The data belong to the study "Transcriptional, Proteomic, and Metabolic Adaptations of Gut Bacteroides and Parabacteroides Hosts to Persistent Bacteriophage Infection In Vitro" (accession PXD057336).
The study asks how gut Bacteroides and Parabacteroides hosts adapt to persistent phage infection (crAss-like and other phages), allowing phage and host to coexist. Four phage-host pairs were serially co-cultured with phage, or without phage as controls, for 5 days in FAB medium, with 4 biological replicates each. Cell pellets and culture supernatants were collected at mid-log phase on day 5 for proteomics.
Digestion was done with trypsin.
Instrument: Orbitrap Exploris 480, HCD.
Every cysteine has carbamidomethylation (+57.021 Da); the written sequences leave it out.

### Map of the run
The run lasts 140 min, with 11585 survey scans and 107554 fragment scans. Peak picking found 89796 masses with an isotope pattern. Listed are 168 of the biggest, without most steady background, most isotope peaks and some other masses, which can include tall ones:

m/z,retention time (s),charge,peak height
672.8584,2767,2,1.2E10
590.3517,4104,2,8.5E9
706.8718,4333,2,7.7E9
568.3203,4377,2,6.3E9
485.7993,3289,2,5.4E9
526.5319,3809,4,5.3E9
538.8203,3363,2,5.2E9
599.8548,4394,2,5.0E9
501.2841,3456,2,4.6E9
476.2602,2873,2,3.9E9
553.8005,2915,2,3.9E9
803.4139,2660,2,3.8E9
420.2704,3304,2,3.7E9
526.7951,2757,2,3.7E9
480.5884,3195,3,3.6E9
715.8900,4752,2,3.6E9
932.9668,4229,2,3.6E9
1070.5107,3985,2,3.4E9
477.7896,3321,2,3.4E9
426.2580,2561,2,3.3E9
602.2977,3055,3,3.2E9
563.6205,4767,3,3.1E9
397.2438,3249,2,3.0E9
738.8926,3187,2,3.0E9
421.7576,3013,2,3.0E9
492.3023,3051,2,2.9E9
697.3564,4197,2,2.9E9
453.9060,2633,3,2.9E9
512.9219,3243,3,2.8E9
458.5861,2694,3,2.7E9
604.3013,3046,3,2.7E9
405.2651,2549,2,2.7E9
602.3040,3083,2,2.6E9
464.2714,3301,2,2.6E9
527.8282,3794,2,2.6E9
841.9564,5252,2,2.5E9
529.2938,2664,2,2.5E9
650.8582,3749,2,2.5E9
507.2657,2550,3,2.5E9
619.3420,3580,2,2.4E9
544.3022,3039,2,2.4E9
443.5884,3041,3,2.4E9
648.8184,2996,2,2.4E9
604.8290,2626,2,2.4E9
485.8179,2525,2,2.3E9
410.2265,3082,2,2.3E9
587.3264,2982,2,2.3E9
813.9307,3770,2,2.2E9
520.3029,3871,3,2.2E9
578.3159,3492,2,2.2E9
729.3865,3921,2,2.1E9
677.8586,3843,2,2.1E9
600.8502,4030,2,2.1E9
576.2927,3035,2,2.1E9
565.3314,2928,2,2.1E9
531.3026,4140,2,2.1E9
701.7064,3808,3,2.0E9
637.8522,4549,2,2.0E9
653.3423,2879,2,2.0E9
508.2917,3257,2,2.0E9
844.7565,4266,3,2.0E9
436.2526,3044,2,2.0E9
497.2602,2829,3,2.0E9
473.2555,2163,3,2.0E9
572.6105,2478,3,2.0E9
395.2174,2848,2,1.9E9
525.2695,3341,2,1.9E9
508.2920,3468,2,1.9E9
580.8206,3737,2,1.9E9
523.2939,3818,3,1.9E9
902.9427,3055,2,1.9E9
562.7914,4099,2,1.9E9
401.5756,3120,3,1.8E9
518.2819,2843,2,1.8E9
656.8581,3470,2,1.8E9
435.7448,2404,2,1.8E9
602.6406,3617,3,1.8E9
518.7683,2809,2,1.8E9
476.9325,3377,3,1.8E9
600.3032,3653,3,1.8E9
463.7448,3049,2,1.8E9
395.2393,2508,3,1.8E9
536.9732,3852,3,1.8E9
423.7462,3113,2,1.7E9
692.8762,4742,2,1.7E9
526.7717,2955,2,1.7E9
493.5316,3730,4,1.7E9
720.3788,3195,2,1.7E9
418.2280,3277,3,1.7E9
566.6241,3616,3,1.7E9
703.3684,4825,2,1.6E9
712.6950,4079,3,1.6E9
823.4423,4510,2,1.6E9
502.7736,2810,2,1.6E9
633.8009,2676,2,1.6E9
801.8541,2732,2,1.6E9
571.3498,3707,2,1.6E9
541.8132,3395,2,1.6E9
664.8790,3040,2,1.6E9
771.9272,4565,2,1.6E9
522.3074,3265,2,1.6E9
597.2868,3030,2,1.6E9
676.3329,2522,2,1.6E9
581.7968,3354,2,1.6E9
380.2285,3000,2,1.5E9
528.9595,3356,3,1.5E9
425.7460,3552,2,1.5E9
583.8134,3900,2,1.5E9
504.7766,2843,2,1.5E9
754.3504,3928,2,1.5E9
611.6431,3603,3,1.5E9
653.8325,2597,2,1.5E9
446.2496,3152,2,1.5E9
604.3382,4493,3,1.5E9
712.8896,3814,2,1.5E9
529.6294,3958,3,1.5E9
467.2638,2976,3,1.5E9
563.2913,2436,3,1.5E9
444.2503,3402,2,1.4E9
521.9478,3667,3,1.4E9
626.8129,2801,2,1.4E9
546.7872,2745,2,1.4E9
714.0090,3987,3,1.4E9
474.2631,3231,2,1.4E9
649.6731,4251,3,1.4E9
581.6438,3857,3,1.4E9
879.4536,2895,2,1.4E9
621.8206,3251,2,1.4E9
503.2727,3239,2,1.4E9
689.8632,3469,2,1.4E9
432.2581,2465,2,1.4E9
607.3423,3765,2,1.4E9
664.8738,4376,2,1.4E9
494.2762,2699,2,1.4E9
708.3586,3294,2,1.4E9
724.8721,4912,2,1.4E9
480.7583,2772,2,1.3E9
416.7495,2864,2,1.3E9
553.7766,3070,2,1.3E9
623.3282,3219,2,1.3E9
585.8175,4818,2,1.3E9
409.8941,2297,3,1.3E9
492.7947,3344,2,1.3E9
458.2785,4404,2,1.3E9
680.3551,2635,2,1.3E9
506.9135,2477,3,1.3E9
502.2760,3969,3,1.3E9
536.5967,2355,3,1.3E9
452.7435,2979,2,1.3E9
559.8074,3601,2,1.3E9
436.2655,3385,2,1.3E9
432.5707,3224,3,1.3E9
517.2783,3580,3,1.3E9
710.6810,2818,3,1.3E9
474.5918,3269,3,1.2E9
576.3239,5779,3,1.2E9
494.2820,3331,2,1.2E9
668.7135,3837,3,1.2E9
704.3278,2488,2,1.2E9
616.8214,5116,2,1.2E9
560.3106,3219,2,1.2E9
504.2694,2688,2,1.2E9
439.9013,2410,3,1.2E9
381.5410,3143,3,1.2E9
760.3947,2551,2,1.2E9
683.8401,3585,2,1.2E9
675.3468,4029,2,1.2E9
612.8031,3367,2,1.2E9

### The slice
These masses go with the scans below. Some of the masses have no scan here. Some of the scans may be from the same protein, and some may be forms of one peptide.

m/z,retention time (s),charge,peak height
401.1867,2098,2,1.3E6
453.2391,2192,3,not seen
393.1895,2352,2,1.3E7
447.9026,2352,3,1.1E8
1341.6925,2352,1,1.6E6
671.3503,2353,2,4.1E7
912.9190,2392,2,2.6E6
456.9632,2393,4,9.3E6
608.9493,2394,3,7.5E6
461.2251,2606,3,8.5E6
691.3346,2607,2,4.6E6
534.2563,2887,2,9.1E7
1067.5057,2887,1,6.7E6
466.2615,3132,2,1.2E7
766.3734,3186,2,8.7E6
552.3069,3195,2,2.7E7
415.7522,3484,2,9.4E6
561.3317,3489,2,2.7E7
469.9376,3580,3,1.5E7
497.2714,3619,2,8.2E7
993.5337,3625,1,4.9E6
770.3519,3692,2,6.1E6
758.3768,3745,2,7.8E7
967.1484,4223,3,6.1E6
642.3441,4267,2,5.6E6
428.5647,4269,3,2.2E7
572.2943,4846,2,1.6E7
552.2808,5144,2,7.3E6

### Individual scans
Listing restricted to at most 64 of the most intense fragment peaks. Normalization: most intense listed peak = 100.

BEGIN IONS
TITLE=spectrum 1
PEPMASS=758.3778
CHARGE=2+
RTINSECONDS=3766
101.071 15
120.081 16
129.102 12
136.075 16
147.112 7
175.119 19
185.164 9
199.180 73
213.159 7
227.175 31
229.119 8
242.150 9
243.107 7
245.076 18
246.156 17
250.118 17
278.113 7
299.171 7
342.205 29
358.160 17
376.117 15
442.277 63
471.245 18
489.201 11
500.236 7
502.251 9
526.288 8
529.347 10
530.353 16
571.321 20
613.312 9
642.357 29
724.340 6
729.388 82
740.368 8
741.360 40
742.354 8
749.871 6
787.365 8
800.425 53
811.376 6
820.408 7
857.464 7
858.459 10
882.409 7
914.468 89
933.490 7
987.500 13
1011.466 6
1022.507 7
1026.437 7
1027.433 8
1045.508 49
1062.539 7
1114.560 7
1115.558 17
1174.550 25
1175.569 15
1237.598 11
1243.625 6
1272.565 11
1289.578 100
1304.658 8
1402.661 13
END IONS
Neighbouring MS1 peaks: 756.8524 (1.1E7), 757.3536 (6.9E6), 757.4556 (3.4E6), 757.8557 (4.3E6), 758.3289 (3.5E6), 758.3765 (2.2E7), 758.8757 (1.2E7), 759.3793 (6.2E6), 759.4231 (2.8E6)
Annotated peaks: 246.156 y2 +RA; 442.277 y4 +PV; 571.321 y5 +E; 642.357 y6 +A; 729.388 y7 +S; 800.425 y8 +A; 914.468 y9 +N; 1045.508 y10 +M; 1174.550 y11 +E; 1289.578 y12 +D; 1402.661 y13 +L; 227.175 b2 +IL; 342.205 b3 +D; 471.245 b4 +E; 787.365 b7 +MNA; 199.180 a2; 749.871 p-NH3(2+); 229.119 int LD; 245.076 int DE; 358.160 int LDE; 376.117 int DEM; 489.201 int LDEM
Likeliest peptide: ILDEMNASAEPVRA
Estimated probability: 0.99
Source protein: DNA-binding protein (DW712_12735, A0A3E4IA04, Bacteroides intestinalis)

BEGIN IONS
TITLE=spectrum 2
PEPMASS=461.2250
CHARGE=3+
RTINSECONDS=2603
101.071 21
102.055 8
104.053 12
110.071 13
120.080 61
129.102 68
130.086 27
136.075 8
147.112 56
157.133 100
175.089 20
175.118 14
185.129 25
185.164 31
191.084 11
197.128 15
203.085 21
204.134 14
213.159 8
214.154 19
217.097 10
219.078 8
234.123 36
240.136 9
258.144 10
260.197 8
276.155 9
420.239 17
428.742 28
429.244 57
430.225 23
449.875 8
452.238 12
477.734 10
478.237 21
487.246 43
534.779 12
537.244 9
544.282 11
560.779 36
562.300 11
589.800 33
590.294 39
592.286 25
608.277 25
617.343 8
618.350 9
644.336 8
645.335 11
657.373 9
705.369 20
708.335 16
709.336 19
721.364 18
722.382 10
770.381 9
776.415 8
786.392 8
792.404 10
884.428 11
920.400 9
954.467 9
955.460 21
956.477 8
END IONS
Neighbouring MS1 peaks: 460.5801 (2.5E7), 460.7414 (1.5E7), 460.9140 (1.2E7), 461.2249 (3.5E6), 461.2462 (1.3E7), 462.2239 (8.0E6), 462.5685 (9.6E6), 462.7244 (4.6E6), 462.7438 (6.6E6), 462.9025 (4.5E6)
Annotated peaks: 147.112 y1 +K; 204.134 y2 +G; 722.382 y6; 430.225 y7(2+) +H; 487.246 y9(2+) +GG; 560.779 y10(2+) +F; 129.102 y1-H2O; 130.086 y1-NH3; 478.237 y9-H2O(2+); 234.123 a2; 102.055 E immonium; 110.071 H immonium; 120.080 F immonium
Likeliest peptide: NFFGGHNFKEGK
Estimated probability: 0.99
Source protein: DNA-binding protein (DW712_12735, A0A3E4IA04, Bacteroides intestinalis)

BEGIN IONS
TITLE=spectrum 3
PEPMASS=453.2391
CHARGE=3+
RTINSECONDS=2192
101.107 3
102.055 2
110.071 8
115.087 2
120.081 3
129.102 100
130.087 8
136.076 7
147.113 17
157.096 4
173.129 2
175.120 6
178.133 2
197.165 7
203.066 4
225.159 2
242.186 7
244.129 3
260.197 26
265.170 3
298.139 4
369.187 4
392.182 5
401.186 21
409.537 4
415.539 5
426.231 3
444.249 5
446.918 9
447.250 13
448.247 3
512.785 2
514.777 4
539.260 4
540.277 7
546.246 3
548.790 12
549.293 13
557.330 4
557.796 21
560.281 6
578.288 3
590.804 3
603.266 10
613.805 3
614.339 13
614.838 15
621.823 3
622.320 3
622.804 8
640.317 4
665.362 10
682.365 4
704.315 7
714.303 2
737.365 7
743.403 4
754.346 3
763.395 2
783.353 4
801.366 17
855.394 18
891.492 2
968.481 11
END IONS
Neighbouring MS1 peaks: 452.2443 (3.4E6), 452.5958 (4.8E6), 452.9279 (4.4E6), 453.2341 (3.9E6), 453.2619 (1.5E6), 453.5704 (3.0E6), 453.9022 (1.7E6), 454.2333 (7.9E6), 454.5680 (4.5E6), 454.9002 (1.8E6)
Annotated peaks: 175.120 y1 +R; 546.246 y4 +SM(ox)H; 603.266 y5 +G; 704.315 y6 +T; 801.366 y7 +P; 401.186 y7(2+); 622.804 y11(2+); 415.539 y11(3+); 242.186 b2 +IK; 444.249 b4 +DS; 557.330 b5 +L; 640.317 y6-CH4SO; 737.365 y7-CH4SO; 783.353 y7-H2O; 369.187 y7-CH4SO(2+); 392.182 y7-H2O(2+); 590.804 y11-CH4SO(2+); 613.805 y11-H2O(2+); 225.159 b2-NH3; 426.231 b4-H2O; 101.107 K immonium; 110.071 H immonium
Likeliest peptide: IKDSLPTGSM(ox)HR
Estimated probability: 0.90
Source protein: DNA-binding protein (DW712_12735, A0A3E4IA04, Bacteroides intestinalis)

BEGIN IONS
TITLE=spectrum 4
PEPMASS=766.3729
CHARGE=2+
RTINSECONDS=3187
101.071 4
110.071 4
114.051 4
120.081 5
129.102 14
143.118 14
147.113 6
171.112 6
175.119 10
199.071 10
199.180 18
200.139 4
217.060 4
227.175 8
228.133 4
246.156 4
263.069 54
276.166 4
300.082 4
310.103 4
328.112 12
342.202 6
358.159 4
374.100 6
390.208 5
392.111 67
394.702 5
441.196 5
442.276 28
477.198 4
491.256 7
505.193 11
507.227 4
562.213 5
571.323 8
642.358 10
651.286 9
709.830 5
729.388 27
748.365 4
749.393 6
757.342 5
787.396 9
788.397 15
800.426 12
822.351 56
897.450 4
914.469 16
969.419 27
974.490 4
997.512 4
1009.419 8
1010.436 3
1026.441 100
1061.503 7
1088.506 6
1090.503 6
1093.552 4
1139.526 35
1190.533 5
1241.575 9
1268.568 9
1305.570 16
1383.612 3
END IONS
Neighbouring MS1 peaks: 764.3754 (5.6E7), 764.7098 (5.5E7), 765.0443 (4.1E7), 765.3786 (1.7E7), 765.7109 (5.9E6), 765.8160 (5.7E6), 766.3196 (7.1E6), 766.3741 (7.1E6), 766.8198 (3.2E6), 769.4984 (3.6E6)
Relative to scan 1, the neutral mass is about 15.99 Da heavier. The peaks in common include that scan's b3, y2, y4, y5, y6, y7, y8 and y9. Shifted by that mass: scan 1's y10 to 1061.503, y11 to 1190.533, y12 to 1305.570.
Annotated peaks: 246.156 y2 +RA; 442.276 y4 +PV; 571.323 y5 +E; 642.358 y6 +A; 729.388 y7 +S; 800.426 y8 +A; 914.469 y9 +N; 1061.503 y10 +M(ox); 1190.533 y11 +E; 1305.570 y12 +D; 709.830 y13(2+) +L; 227.175 b2 +IL; 342.202 b3 +D; 897.450 y9-NH3; 1241.575 y12-CH4SO; 1268.568 b12-H2O; 199.180 a2; 358.159 int LDE
Likeliest peptide: ILDEM(ox)NASAEPVRA
Estimated probability: 0.99
Source protein: DNA-binding protein (DW712_12735, A0A3E4IA04, Bacteroides intestinalis)
Further peaks fit a co-eluting peptide: M(ox)DELGFGNCTNTR, 2+, precursor 765.82. Ions: 175.119 y1; 263.069 b2; 276.166 y2; 390.208 y3; 392.111 b3; 491.256 y4; 505.193 b4; 562.213 b5; 651.286 y5; 822.351 y7; 969.419 y8; 1026.441 y9; 1139.526 y10

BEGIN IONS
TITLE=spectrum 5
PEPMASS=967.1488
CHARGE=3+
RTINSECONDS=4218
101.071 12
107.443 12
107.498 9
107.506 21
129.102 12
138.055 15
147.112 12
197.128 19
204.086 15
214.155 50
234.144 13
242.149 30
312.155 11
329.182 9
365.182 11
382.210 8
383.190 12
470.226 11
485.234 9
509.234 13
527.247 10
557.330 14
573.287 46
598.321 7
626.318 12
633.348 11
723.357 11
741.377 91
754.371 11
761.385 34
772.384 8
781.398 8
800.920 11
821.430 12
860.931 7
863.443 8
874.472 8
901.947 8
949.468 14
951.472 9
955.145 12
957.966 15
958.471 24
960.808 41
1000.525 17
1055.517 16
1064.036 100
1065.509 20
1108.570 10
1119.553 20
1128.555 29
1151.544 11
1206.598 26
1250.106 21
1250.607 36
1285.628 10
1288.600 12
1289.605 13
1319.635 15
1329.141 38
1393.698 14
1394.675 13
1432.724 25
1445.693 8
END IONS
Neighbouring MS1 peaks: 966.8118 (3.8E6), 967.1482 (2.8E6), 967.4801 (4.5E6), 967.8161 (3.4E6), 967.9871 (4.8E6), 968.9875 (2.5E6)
Annotated peaks: nothing assigned
Likeliest peptide: unknown

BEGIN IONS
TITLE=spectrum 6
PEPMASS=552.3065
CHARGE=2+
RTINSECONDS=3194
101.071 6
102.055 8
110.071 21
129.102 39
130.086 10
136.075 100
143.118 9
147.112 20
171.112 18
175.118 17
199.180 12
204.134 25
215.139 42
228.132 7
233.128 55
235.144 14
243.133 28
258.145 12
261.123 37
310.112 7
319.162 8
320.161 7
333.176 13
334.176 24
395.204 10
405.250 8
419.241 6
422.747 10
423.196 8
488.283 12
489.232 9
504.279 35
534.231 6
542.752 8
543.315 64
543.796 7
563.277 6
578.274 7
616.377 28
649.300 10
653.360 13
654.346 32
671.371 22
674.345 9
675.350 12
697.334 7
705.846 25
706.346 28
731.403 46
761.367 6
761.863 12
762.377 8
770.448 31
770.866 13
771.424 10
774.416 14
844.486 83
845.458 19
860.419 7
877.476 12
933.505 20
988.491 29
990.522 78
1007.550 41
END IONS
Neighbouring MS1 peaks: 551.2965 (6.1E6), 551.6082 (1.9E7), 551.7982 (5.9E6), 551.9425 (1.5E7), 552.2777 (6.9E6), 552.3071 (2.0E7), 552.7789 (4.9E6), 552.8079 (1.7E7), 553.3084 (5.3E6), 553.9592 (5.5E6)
Annotated peaks: 147.112 y1 +K; 333.176 y3 +GE; 543.315 y5 +PI; 671.371 y6 +Q; 770.448 y7 +V; 933.505 y8 +Y; 990.522 y9 +G; 171.112 b2 +IG; 334.176 b3 +Y; 129.102 y1-H2O; 130.086 y1-NH3; 258.145 y2-H2O; 653.360 y6-H2O; 654.346 y6-NH3; 143.118 a2; 543.796 p-NH3(2+); 320.161 int GYV; 101.071 Q immonium; 102.055 E immonium; 136.075 Y immonium
Likeliest peptide: IGYVQPIGEK
Estimated probability: 0.99
Source protein: Glycoside hydrolase family 88 protein (EAJ06_06950, A0A4Q5HG55, Bacteroides intestinalis)

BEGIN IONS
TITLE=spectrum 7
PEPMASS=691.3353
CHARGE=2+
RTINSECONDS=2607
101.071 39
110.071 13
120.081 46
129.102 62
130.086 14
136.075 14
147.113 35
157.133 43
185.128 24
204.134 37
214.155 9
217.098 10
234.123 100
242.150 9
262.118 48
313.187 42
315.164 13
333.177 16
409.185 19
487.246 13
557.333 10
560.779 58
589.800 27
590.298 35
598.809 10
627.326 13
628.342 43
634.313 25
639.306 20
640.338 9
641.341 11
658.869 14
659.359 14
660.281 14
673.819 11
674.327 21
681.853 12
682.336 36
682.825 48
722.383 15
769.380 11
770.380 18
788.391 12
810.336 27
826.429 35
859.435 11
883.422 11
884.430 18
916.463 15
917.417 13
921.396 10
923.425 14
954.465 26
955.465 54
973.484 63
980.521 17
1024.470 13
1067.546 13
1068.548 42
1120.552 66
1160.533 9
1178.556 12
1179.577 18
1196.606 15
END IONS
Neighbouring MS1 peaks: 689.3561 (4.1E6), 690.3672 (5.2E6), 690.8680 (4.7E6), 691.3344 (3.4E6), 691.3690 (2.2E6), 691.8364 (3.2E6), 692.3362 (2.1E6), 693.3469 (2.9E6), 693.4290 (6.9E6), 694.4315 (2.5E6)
The same neutral mass as scan 2, in a different charge state and at about the same time. Shared peaks include that scan's y1, y2, y6, y9(2+) and y10(2+).
Annotated peaks: 147.113 y1 +K; 204.134 y2 +G; 333.177 y3 +E; 722.383 y6 +NFK; 859.435 y7 +H; 916.463 y8 +G; 973.484 y9 +G; 487.246 y9(2+); 1120.552 y10 +F; 560.779 y10(2+); 634.313 y11(2+) +F; 262.118 b2 +NF; 409.185 b3 +F; 660.281 b6 +GGH; 921.396 b8 +NF; 129.102 y1-H2O; 130.086 y1-NH3; 315.164 y3-H2O; 955.465 y9-H2O; 1160.533 b10-H2O; 234.123 a2; 682.336 p-H2O(2+); 682.825 p-NH3(2+); 110.071 H immonium; 120.081 F immonium
Likeliest peptide: NFFGGHNFKEGK
Estimated probability: 0.99
Source protein: DNA-binding protein (DW712_12735, A0A3E4IA04, Bacteroides intestinalis)
Further peaks fit a co-eluting peptide: AIQIANEHNELK, 2+, precursor 690.37. Ions: 185.128 b2; 313.187 b3; 640.338 y5; 769.380 y6; 883.422 y7; 954.465 y8; 1067.546 y9

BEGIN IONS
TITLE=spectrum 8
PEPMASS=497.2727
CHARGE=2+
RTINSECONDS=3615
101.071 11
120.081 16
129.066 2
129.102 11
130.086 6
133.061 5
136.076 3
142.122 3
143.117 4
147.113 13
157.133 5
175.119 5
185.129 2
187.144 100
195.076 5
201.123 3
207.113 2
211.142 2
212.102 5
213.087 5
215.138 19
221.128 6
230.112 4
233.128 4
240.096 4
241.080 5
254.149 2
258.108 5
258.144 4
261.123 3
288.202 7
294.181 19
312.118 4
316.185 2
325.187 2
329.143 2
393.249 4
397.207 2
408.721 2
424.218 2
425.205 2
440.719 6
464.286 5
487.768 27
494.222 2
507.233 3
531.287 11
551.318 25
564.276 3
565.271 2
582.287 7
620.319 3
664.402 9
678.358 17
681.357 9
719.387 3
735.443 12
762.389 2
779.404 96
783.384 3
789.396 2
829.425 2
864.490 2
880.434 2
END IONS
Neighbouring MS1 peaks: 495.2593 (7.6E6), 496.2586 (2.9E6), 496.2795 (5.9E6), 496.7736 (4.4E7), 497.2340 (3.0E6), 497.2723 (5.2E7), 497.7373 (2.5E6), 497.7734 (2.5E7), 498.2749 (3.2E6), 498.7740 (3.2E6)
Annotated peaks: 147.113 y1 +K; 294.181 y2 +F; 393.249 y3 +V; 464.286 y4 +A; 551.318 y5 +S; 664.402 y6 +L; 735.443 y7 +A; 864.490 y8 +E; 258.108 b2 +QE; 329.143 b3 +A; 129.102 y1-H2O; 130.086 y1-NH3; 240.096 b2-H2O; 241.080 b2-NH3; 312.118 b3-NH3; 424.218 b4-H2O; 425.205 b4-NH3; 582.287 b6-H2O; 681.357 b7-H2O; 101.071 a1; 230.112 a2; 487.768 p-H2O(2+); 258.144 int SAV; 120.081 F immonium
Likeliest peptide: QEALSAVFK selected as M+1
Estimated probability: 0.90
Source protein: Chaperone protein HtpG (DWX27_05460, A0AAQ0LRB9, Bacteroides intestinalis)
Further peaks fit a co-eluting peptide: TITFNELR, 2+, precursor 497.27. Ions: 175.119 y1; 215.138 b2; 288.202 y2; 316.185 b3; 531.287 y4; 678.358 y5; 779.404 y6

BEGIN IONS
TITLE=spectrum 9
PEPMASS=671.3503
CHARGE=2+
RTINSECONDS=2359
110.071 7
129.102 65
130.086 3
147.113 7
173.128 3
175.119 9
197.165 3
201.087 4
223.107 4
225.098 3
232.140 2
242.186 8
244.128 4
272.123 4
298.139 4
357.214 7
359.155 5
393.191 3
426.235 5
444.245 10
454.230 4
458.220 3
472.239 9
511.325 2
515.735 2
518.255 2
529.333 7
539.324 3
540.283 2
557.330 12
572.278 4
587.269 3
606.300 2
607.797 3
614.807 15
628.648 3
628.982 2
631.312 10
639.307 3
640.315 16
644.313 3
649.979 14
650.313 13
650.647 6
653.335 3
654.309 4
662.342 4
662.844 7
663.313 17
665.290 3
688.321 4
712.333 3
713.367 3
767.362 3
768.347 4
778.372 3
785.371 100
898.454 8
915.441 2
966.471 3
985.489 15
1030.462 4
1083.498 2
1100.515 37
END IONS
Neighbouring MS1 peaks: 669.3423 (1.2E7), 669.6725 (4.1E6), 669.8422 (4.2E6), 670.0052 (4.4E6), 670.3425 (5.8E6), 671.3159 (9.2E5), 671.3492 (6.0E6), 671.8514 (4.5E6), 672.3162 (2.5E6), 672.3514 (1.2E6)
Relative to scan 3, the neutral mass is about 16.01 Da lighter. The peaks in common include that scan's b2, b4, b5 and y1. Shifted by that mass, divided by the ion's charge: scan 3's y5 to 587.269, y6 to 688.321, y7 to 785.371, y7(2+) to 393.191, y11(2+) to 614.807.
Annotated peaks: 175.119 y1 +R; 587.269 y5; 688.321 y6 +T; 785.371 y7 +P; 393.191 y7(2+); 898.454 y8 +L; 985.489 y9 +S; 1100.515 y10 +D; 614.807 y11(2+) +K; 242.186 b2 +IK; 357.214 b3 +D; 444.245 b4 +S; 557.330 b5 +L; 767.362 y7-H2O; 768.347 y7-NH3; 1083.498 y10-NH3; 606.300 y11-NH3(2+); 426.235 b4-H2O; 539.324 b5-H2O; 529.333 a5; 662.342 p-H2O(2+); 662.844 p-NH3(2+); 244.128 int KD; 110.071 H immonium
Likeliest peptide: IKDSLPTGSMHR
Estimated probability: 0.99
Source protein: DNA-binding protein (DW712_12735, A0A3E4IA04, Bacteroides intestinalis)
Further peaks fit a co-eluting peptide: EAIDHLM(ox)ANGEK, 2+, precursor 672.32. Ions: 147.113 y1; 201.087 b2; 518.255 y5; 665.290 y6; 778.372 y7; 915.441 y8; 1030.462 y9

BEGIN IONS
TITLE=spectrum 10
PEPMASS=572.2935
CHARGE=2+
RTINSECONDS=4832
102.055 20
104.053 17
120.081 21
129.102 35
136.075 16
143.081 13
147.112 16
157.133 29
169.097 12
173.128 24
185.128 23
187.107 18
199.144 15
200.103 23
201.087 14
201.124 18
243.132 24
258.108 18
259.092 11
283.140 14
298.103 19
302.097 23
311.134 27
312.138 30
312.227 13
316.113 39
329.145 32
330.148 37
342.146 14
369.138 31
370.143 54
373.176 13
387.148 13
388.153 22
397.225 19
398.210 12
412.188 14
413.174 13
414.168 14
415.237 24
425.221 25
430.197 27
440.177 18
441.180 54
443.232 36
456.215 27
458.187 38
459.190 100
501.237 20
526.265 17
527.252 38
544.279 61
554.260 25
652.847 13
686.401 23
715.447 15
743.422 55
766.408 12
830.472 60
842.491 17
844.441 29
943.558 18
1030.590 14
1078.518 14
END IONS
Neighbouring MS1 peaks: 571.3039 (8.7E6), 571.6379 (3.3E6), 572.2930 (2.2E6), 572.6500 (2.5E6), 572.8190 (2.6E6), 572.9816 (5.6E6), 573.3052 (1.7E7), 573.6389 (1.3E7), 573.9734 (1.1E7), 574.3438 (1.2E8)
Annotated peaks: 686.401 y6; 743.422 y7 +G; 842.491 y8 +V; 302.097 b3 +DGE; 458.187 b5 +VG; 440.177 b5-H2O; 102.055 E immonium; 104.053 M immonium
Likeliest peptide: DGEVGPIMLGR
Estimated probability: 0.90
Source protein: Urocanate hydratase (hutU, A0A7L5EGG1, Parabacteroides distasonis)

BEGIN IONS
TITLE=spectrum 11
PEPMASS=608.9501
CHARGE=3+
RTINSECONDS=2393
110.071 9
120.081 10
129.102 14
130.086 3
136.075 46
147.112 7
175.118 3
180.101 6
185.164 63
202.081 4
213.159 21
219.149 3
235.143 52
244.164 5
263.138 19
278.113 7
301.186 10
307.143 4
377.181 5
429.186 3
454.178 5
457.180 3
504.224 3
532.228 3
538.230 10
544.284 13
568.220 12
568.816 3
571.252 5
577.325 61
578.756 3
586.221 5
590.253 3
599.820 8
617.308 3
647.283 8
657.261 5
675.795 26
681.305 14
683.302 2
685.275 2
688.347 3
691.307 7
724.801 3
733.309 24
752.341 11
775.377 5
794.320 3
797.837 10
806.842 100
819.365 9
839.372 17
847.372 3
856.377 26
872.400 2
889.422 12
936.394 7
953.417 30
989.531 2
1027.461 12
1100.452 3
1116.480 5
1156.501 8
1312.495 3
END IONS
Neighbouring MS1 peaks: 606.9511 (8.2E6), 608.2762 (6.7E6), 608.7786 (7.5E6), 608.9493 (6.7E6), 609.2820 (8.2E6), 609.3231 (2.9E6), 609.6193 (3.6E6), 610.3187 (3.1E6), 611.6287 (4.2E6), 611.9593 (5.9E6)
Annotated peaks: 147.112 y1 +K; 244.164 y2 +P; 301.186 y3 +G; 590.253 y5 +CE; 691.307 y6 +T; 819.365 y7 +Q; 1027.461 y9 +AH; 1156.501 y10 +E; 578.756 y10(2+); 647.283 y11(2+) +H; 675.795 y12(2+) +G; 733.309 y13(2+) +D; 806.842 y14(2+) +F; 538.230 y14(3+); 856.377 y15(2+) +V; 571.252 y15(3+); 213.159 b2 +IV; 129.102 y1-H2O; 130.086 y1-NH3; 724.801 y13-NH3(2+); 797.837 y14-H2O(2+); 847.372 y15-H2O(2+); 185.164 a2; 457.180 int FDGH; 110.071 H immonium; 120.081 F immonium
Likeliest peptide: IVFDGHEAHQTCEGPK
Estimated probability: 0.99
Source protein: Glycosyl hydrolase, family 43 (HMPREF2531_02451, A0A139LFX4, Bacteroides intestinalis)
Further peaks fit a co-eluting peptide: VYNSALNM(ox)CK, 2+, precursor 608.27. Ions: 263.138 b2; 307.143 y2; 377.181 b3; 454.178 y3; 568.220 y4; 681.305 y5; 752.341 y6; 839.372 y7; 953.417 y8; 1116.480 y9

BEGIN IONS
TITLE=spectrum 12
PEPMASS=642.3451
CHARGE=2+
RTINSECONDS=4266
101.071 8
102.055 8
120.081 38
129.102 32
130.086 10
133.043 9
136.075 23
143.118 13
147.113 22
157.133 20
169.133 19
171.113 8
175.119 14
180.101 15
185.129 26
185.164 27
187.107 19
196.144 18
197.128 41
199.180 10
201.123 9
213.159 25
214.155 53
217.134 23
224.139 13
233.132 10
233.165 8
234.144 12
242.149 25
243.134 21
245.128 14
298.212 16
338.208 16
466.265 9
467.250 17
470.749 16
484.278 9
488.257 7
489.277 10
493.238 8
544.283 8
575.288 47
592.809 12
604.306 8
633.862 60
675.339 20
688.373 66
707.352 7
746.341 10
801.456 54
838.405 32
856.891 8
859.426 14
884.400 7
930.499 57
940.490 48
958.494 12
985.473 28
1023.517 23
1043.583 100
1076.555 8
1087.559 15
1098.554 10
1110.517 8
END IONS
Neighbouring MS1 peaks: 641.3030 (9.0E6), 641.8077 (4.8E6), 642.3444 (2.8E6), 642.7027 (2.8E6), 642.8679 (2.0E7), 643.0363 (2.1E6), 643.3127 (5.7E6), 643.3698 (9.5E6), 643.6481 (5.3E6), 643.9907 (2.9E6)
Annotated peaks: 147.113 y1 +K; 234.144 y2 +S; 940.490 y8; 470.749 y8(2+); 1087.559 y9 +F; 544.283 y9(2+); 592.809 y10(2+) +P; 197.128 b2 +VP; 129.102 y1-H2O; 130.086 y1-NH3; 169.133 a2; 120.081 F immonium
Likeliest peptide: VPFPLMHIDSK
Estimated probability: 0.99
Source protein: Sulfate adenylyltransferase subunit 2 (cysD, A0AB37M5P7, Bacteroides intestinalis)
Further peaks fit a co-eluting peptide: QILEIISQNAR, 2+, precursor 642.87. Ions: 175.119 y1; 242.149 b2; 484.278 b4; 488.257 y4; 575.288 y5; 688.373 y6; 801.456 y7; 930.499 y8; 1043.583 y9

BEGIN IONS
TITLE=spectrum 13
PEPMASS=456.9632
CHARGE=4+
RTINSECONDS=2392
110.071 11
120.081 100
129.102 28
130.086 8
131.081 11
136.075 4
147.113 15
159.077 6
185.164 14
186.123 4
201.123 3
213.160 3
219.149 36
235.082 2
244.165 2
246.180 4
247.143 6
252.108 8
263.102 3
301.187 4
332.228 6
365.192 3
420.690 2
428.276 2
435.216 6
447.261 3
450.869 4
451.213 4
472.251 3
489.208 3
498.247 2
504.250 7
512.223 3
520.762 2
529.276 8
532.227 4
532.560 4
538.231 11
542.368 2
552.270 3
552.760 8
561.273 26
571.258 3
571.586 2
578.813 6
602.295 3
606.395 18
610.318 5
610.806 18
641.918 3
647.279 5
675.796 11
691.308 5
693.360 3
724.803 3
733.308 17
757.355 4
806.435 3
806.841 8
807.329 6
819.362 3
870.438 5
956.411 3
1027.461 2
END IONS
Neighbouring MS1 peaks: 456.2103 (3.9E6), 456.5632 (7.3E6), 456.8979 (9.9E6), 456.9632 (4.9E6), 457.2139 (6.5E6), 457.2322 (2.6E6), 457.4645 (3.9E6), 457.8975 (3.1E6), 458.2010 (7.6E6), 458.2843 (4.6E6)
Same neutral mass as scan 11, in a different charge state and at about the same time. The peaks in common include that scan's y7, y9, y11(2+), y12(2+), y13(2+), y14(2+), y14(3+) and y15(3+).
Annotated peaks: 147.113 y1 +K; 244.165 y2 +P; 301.187 y3 +G; 691.308 y6 +TCE; 819.362 y7 +Q; 956.411 y8 +H; 1027.461 y9 +A; 647.279 y11(2+) +HE; 675.796 y12(2+) +G; 450.869 y12(3+); 733.308 y13(2+) +D; 489.208 y13(3+); 806.841 y14(2+) +F; 538.231 y14(3+); 571.258 y15(3+) +V; 213.160 b2 +IV; 435.216 b8(2+); 129.102 y1-H2O; 130.086 y1-NH3; 724.803 y13-NH3(2+); 185.164 a2; 332.228 a3; 263.102 int FD; 110.071 H immonium; 120.081 F immonium
Likeliest peptide: IVFDGHEAHQTCEGPK
Estimated probability: 0.99
Source protein: Glycosyl hydrolase, family 43 (HMPREF2531_02451, A0A139LFX4, Bacteroides intestinalis)
Further peaks fit a co-eluting peptide: FVNHLM(ox)YDGKK, 3+, precursor 456.56. Ions: 247.143 b2; 498.247 b4; 610.318 y5; 757.355 y6; 870.438 y7

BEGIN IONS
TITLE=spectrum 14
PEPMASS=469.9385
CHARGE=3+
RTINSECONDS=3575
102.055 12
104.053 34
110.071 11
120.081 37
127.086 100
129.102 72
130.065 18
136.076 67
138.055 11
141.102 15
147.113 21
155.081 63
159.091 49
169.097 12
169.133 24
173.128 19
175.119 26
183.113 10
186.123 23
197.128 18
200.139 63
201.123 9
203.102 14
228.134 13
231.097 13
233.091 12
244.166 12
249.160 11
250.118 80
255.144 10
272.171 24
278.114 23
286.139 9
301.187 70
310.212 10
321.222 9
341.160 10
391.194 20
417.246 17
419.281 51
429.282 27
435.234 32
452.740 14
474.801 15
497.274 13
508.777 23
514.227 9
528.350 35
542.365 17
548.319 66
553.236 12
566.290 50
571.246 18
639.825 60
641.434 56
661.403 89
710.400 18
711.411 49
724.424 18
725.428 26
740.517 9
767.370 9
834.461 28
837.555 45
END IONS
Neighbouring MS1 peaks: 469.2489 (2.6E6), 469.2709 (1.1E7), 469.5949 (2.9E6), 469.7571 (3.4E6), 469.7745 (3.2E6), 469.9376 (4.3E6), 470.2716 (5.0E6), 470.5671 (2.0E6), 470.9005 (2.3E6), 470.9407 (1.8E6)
Annotated peaks: 147.113 y1 +K; 301.187 y3 +PG; 429.282 y4 +K; 528.350 y5 +V; 641.434 y6 +L; 321.222 y6(2+); 837.555 y8 +PV; 419.281 y8(2+); 155.081 b2 +GP; 341.160 b3 +W; 571.246 b5 +TE; 767.370 b7 +PV; 129.102 y1-H2O; 186.123 y2-H2O; 474.801 y9-H2O(2+); 553.236 b5-H2O; 127.086 a2; 310.212 int PVL; 514.227 int PWTE; 102.055 E immonium; 159.091 W immonium
Likeliest peptide: GPWTEPVLVKPGK
Estimated probability: 0.99
Source protein: Glycosyl hydrolase, family 43 (HMPREF2531_02451, A0A139LFX4, Bacteroides intestinalis)

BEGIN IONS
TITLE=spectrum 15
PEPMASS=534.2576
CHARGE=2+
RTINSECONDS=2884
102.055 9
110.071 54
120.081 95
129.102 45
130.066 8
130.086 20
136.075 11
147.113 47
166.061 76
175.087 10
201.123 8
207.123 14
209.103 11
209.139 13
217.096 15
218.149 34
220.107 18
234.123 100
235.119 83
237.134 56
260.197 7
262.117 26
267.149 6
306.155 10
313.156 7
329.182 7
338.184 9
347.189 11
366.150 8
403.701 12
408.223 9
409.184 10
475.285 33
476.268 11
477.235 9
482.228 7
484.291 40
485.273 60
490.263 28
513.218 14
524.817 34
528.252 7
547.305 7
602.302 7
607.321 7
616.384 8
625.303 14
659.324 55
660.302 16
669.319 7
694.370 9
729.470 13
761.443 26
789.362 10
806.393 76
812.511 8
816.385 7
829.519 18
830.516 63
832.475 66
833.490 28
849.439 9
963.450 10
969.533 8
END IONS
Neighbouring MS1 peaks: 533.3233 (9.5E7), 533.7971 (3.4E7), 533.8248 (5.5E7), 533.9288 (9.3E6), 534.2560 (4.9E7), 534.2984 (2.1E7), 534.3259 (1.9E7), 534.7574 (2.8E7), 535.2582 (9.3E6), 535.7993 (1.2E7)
Compared with scan 2, this peptide measures about 314.15 Da lighter. The peaks in common include scan 2's y1. Moved by the same mass, divided by the ion's charge: scan 2's y6 to 408.223 (y3 here), y10(2+) to 403.701 (y7(2+) here).
Annotated peaks: 147.113 y1 +K; 408.223 y3 +NF; 602.302 y5 +GH; 659.324 y6 +G; 806.393 y7 +F; 403.701 y7(2+); 477.235 y8(2+) +F; 262.117 b2 +NF; 409.184 b3 +F; 129.102 y1-H2O; 130.086 y1-NH3; 528.252 y4-NH3; 789.362 y7-NH3; 234.123 a2; 366.150 int GGHN; 110.071 H immonium; 120.081 F immonium
Likeliest peptide: NFFGGHNFK
Estimated probability: 0.99
Source protein: DNA-binding protein (DW712_12735, A0A3E4IA04, Bacteroides intestinalis)

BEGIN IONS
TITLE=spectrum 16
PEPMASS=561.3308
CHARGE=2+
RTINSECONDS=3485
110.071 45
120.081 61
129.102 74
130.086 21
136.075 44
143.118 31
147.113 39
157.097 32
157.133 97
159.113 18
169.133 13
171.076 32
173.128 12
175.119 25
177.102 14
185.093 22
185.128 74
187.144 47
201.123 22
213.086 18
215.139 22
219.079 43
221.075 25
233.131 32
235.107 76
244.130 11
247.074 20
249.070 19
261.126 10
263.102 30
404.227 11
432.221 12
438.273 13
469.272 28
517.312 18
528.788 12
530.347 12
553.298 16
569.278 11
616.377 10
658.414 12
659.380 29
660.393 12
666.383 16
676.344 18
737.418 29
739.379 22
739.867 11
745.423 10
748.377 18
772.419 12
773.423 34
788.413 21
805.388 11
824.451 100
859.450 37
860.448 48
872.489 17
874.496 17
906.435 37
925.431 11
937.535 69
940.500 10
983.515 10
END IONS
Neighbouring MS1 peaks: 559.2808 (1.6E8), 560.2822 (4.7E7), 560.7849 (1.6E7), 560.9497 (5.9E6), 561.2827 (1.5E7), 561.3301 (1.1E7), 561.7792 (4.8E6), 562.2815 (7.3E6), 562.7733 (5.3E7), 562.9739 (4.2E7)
Annotated peaks: 147.113 y1 +K; 438.273 y3 +KY; 553.298 y4 +D; 666.383 y5 +L; 737.418 y6 +A; 824.451 y7 +S; 937.535 y8 +L; 469.272 y8(2+); 185.128 b2 +AL; 129.102 y1-H2O; 130.086 y1-NH3; 157.133 a2; 136.075 Y immonium
Likeliest peptide: ALLSALDKYK
Estimated probability: 0.99
Source protein: Sulfate adenylyltransferase subunit 2 (cysD, A0AB37M5P7, Bacteroides intestinalis)
Further peaks fit a co-eluting peptide: M(ox)LDEVLAASR, 2+, precursor 560.79. Ions: 175.119 y1; 261.126 b2; 404.227 y4; 517.312 y5; 616.377 y6; 745.423 y7; 860.448 y8

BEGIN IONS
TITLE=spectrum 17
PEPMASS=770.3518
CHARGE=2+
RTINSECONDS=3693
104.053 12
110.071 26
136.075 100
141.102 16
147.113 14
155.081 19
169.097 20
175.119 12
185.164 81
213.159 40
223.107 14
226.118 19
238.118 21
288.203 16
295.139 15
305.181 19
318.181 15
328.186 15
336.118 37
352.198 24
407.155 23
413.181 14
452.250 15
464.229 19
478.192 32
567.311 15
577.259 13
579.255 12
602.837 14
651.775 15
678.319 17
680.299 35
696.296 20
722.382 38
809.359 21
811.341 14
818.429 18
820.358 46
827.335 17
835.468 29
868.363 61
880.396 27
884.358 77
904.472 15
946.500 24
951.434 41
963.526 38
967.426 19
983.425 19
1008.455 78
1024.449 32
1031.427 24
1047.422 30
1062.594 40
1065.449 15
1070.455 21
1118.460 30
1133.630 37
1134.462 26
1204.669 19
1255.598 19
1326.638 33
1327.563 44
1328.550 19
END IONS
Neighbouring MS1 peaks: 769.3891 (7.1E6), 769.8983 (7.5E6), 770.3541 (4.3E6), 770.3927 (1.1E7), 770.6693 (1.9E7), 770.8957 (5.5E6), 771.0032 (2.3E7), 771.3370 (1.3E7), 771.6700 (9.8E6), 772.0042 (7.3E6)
Annotated peaks: 147.113 y1 +K; 1065.449 y9; 213.159 b2 +VI; 328.186 b3 +D; 185.164 a2; 104.053 M immonium
Likeliest peptide: VIDFDQEASMEQK
Estimated probability: 0.90
Source protein: Sulfate adenylyltransferase subunit 2 (cysD, A0AB37M5P7, Bacteroides intestinalis)
Further peaks fit a co-eluting peptide: TLHPDNMAAGPASYGM(ox)TDTMGR, 3+, precursor 770.67. Ions: 175.119 y1; 352.198 b3; 464.229 y4; 579.255 y5; 678.319 b6; 680.299 y6; 809.359 b7; 827.335 y7; 880.396 b8; 884.358 y8; 951.434 b9; 1008.455 b10; 1047.422 y9

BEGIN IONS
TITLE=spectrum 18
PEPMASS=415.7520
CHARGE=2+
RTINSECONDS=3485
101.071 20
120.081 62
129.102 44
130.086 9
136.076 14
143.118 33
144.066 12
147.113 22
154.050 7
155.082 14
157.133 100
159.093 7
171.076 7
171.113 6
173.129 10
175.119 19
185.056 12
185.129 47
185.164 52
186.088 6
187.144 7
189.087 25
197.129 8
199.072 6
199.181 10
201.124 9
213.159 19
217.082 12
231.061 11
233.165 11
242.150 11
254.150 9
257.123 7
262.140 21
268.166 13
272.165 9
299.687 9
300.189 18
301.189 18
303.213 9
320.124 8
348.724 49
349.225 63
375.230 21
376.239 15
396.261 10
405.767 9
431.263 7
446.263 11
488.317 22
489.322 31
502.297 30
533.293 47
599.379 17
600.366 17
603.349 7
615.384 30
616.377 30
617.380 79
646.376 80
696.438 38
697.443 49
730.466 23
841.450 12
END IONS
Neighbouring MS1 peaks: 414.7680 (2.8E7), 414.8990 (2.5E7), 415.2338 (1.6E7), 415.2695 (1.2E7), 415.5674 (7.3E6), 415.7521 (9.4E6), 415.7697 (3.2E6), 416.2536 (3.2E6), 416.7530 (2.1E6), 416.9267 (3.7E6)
Compared with scan 16, this peptide measures about 291.16 Da lighter. Shared peaks include scan 16's b2 and y1. Shifted by that mass: scan 16's y4 to 262.140 (y2 here), y6 to 446.263 (y4 here), y7 to 533.293 (y5 here), y8 to 646.376 (y6 here).
Annotated peaks: 147.113 y1 +K; 262.140 y2 +D; 446.263 y4 +AL; 533.293 y5 +S; 646.376 y6 +L; 185.129 b2 +AL; 129.102 y1-H2O; 130.086 y1-NH3; 157.133 a2
Likeliest peptide: ALLSALDK
Estimated probability: 0.99
Source protein: Sulfate adenylyltransferase subunit 2 (cysD, A0AB37M5P7, Bacteroides intestinalis)

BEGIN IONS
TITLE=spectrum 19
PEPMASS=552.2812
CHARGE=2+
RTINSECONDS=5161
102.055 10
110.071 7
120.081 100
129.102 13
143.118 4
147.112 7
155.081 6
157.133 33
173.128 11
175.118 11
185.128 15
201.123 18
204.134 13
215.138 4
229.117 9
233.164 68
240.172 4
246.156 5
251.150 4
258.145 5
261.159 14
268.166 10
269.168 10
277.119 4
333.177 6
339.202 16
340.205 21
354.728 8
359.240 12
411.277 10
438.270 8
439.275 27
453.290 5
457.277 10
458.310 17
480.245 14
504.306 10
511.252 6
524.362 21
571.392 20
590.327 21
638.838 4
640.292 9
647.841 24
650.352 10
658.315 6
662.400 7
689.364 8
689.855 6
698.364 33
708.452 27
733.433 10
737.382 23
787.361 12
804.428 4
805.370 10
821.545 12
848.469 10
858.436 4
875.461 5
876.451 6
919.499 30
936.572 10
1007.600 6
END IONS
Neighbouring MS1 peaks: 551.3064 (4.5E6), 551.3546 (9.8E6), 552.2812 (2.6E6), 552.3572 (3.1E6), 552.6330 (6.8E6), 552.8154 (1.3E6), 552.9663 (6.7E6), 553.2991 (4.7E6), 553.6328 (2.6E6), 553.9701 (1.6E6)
Annotated peaks: nothing assigned
Likeliest peptide: unassigned
Some peaks fit a peptide that may have been co-isolated: EGDKVEFLSGIFEGK, 3+, precursor 552.28. Ions: 147.112 y1; 204.134 y2; 333.177 y3; 480.245 y4; 650.352 y6; 737.382 y7; 805.370 b7

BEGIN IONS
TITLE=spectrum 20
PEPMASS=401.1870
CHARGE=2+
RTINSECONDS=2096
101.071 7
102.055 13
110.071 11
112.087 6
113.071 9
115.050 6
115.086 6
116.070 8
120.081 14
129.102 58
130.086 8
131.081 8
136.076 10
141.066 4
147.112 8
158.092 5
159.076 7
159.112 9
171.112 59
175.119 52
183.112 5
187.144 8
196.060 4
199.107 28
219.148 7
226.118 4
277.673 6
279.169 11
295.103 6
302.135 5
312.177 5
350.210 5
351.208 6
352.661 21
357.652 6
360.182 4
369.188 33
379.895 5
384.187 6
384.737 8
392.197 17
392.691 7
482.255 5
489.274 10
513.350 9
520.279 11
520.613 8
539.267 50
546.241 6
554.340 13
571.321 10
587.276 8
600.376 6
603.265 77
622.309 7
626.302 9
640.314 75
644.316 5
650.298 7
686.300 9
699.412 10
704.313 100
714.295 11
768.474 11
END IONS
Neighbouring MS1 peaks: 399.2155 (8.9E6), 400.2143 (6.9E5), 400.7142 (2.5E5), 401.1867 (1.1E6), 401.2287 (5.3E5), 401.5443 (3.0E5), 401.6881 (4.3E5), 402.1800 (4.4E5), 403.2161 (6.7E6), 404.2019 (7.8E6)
Compared with scan 3, this peptide measures about 556.34 Da lighter. Shared peaks include that scan's y1, y4, y5 and y6.
Annotated peaks: 175.119 y1 +R; 312.177 y2 +H; 546.241 y4 +SM(ox); 603.265 y5 +G; 302.135 y5(2+); 704.313 y6 +T; 352.661 y6(2+); 199.107 b2 +PT; 158.092 y1-NH3; 539.267 y5-CH4SO; 640.314 y6-CH4SO; 686.300 y6-H2O; 171.112 a2; 369.188 p-CH4SO(2+); 110.071 H immonium; 112.087 R-NH3 immonium
Likeliest peptide: PTGSM(ox)HR
Estimated probability: 0.98
Source protein: DNA-binding protein (DW712_12735, A0A3E4IA04, Bacteroides intestinalis)

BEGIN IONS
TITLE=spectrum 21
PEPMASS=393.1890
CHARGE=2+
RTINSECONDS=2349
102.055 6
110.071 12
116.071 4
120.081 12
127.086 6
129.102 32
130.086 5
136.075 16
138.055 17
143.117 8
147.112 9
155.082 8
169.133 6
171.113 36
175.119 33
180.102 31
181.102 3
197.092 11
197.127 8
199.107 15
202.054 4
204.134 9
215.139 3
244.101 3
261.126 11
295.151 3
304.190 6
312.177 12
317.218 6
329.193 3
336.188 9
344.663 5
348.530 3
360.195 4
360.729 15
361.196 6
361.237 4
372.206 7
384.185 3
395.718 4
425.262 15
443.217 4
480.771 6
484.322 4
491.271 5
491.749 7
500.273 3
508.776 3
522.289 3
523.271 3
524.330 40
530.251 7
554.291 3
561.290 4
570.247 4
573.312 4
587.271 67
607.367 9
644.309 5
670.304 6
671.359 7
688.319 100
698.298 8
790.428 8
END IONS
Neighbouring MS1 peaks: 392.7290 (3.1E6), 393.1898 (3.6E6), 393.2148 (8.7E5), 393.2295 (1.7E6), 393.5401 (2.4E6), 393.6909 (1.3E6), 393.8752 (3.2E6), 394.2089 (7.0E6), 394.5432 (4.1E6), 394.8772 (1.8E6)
Relative to scan 20, the neutral mass is about 16.00 Da lighter. Recurring here: that scan's b2, y1 and y2. Shifted by that mass, divided by the ion's charge: scan 20's y4 to 530.251, y5 to 587.271, y6 to 688.319, y6(2+) to 344.663.
Annotated peaks: 175.119 y1 +R; 312.177 y2 +H; 443.217 y3 +M; 530.251 y4 +S; 587.271 y5 +G; 688.319 y6 +T; 344.663 y6(2+); 199.107 b2 +PT; 295.151 y2-NH3; 570.247 y5-NH3; 670.304 y6-H2O; 171.113 a2; 384.185 p-H2O(2+); 110.071 H immonium
Likeliest peptide: PTGSMHR
Estimated probability: 0.99
Source protein: DNA-binding protein (DW712_12735, A0A3E4IA04, Bacteroides intestinalis)

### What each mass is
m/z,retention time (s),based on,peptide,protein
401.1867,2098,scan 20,PTGSM(ox)HR,DNA-binding protein (A0A3E4IA04)
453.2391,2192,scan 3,IKDSLPTGSM(ox)HR,DNA-binding protein (A0A3E4IA04)
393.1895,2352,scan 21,PTGSMHR,DNA-binding protein (A0A3E4IA04)
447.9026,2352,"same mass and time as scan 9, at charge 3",IKDSLPTGSMHR,DNA-binding protein (A0A3E4IA04)
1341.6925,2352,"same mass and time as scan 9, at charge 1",IKDSLPTGSMHR,DNA-binding protein (A0A3E4IA04)
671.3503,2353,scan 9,IKDSLPTGSMHR,DNA-binding protein (A0A3E4IA04)
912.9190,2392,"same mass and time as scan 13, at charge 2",IVFDGHEAHQTCEGPK,"Glycosyl hydrolase, family 43 (A0A139LFX4)"
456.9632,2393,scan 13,IVFDGHEAHQTCEGPK,"Glycosyl hydrolase, family 43 (A0A139LFX4)"
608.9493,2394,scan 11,IVFDGHEAHQTCEGPK,"Glycosyl hydrolase, family 43 (A0A139LFX4)"
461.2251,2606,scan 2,NFFGGHNFKEGK,DNA-binding protein (A0A3E4IA04)
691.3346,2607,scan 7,NFFGGHNFKEGK,DNA-binding protein (A0A3E4IA04)
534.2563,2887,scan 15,NFFGGHNFK,DNA-binding protein (A0A3E4IA04)
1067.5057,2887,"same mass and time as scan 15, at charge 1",NFFGGHNFK,DNA-binding protein (A0A3E4IA04)
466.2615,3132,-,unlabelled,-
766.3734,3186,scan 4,ILDEM(ox)NASAEPVRA,DNA-binding protein (A0A3E4IA04)
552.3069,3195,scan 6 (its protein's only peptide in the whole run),IGYVQPIGEK,Glycoside hydrolase family 88 protein (A0A4Q5HG55) (rests on one peptide)
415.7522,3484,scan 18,ALLSALDK,cysD
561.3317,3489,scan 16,ALLSALDKYK,cysD
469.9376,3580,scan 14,GPWTEPVLVKPGK,"Glycosyl hydrolase, family 43 (A0A139LFX4)"
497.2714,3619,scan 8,QEALSAVFK selected as M+1,Chaperone protein HtpG (A0AAQ0LRB9)
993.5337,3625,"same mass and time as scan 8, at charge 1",QEALSAVFK selected as M+1,Chaperone protein HtpG (A0AAQ0LRB9)
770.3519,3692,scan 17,VIDFDQEASMEQK,cysD
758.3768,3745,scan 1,ILDEMNASAEPVRA,DNA-binding protein (A0A3E4IA04)
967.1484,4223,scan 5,unlabelled,-
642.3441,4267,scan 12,VPFPLMHIDSK,cysD
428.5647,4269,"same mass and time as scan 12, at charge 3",VPFPLMHIDSK,cysD
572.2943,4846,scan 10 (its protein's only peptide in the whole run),DGEVGPIMLGR,hutU (rests on one peptide)
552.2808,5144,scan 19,unlabelled,-

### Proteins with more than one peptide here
- Scans 1, 2, 3, 4, 7, 9, 15, 20 and 21: 5 peptides of DNA-binding protein (DW712_12735, A0A3E4IA04, Bacteroides intestinalis). These scans cover residues 12-23, 37-48 and 77-90 of its 90 residues.
- Scans 11, 13 and 14: 2 peptides of Glycosyl hydrolase, family 43 (HMPREF2531_02451, A0A139LFX4, Bacteroides intestinalis). These scans cover residues 143-155 and 205-220 of its 560 residues.
- Scans 12, 16, 17 and 18: 4 peptides of Sulfate adenylyltransferase subunit 2 (cysD, A0AB37M5P7, Bacteroides intestinalis). These scans cover residues 56-66, 118-127 and 284-296 of its 302 residues.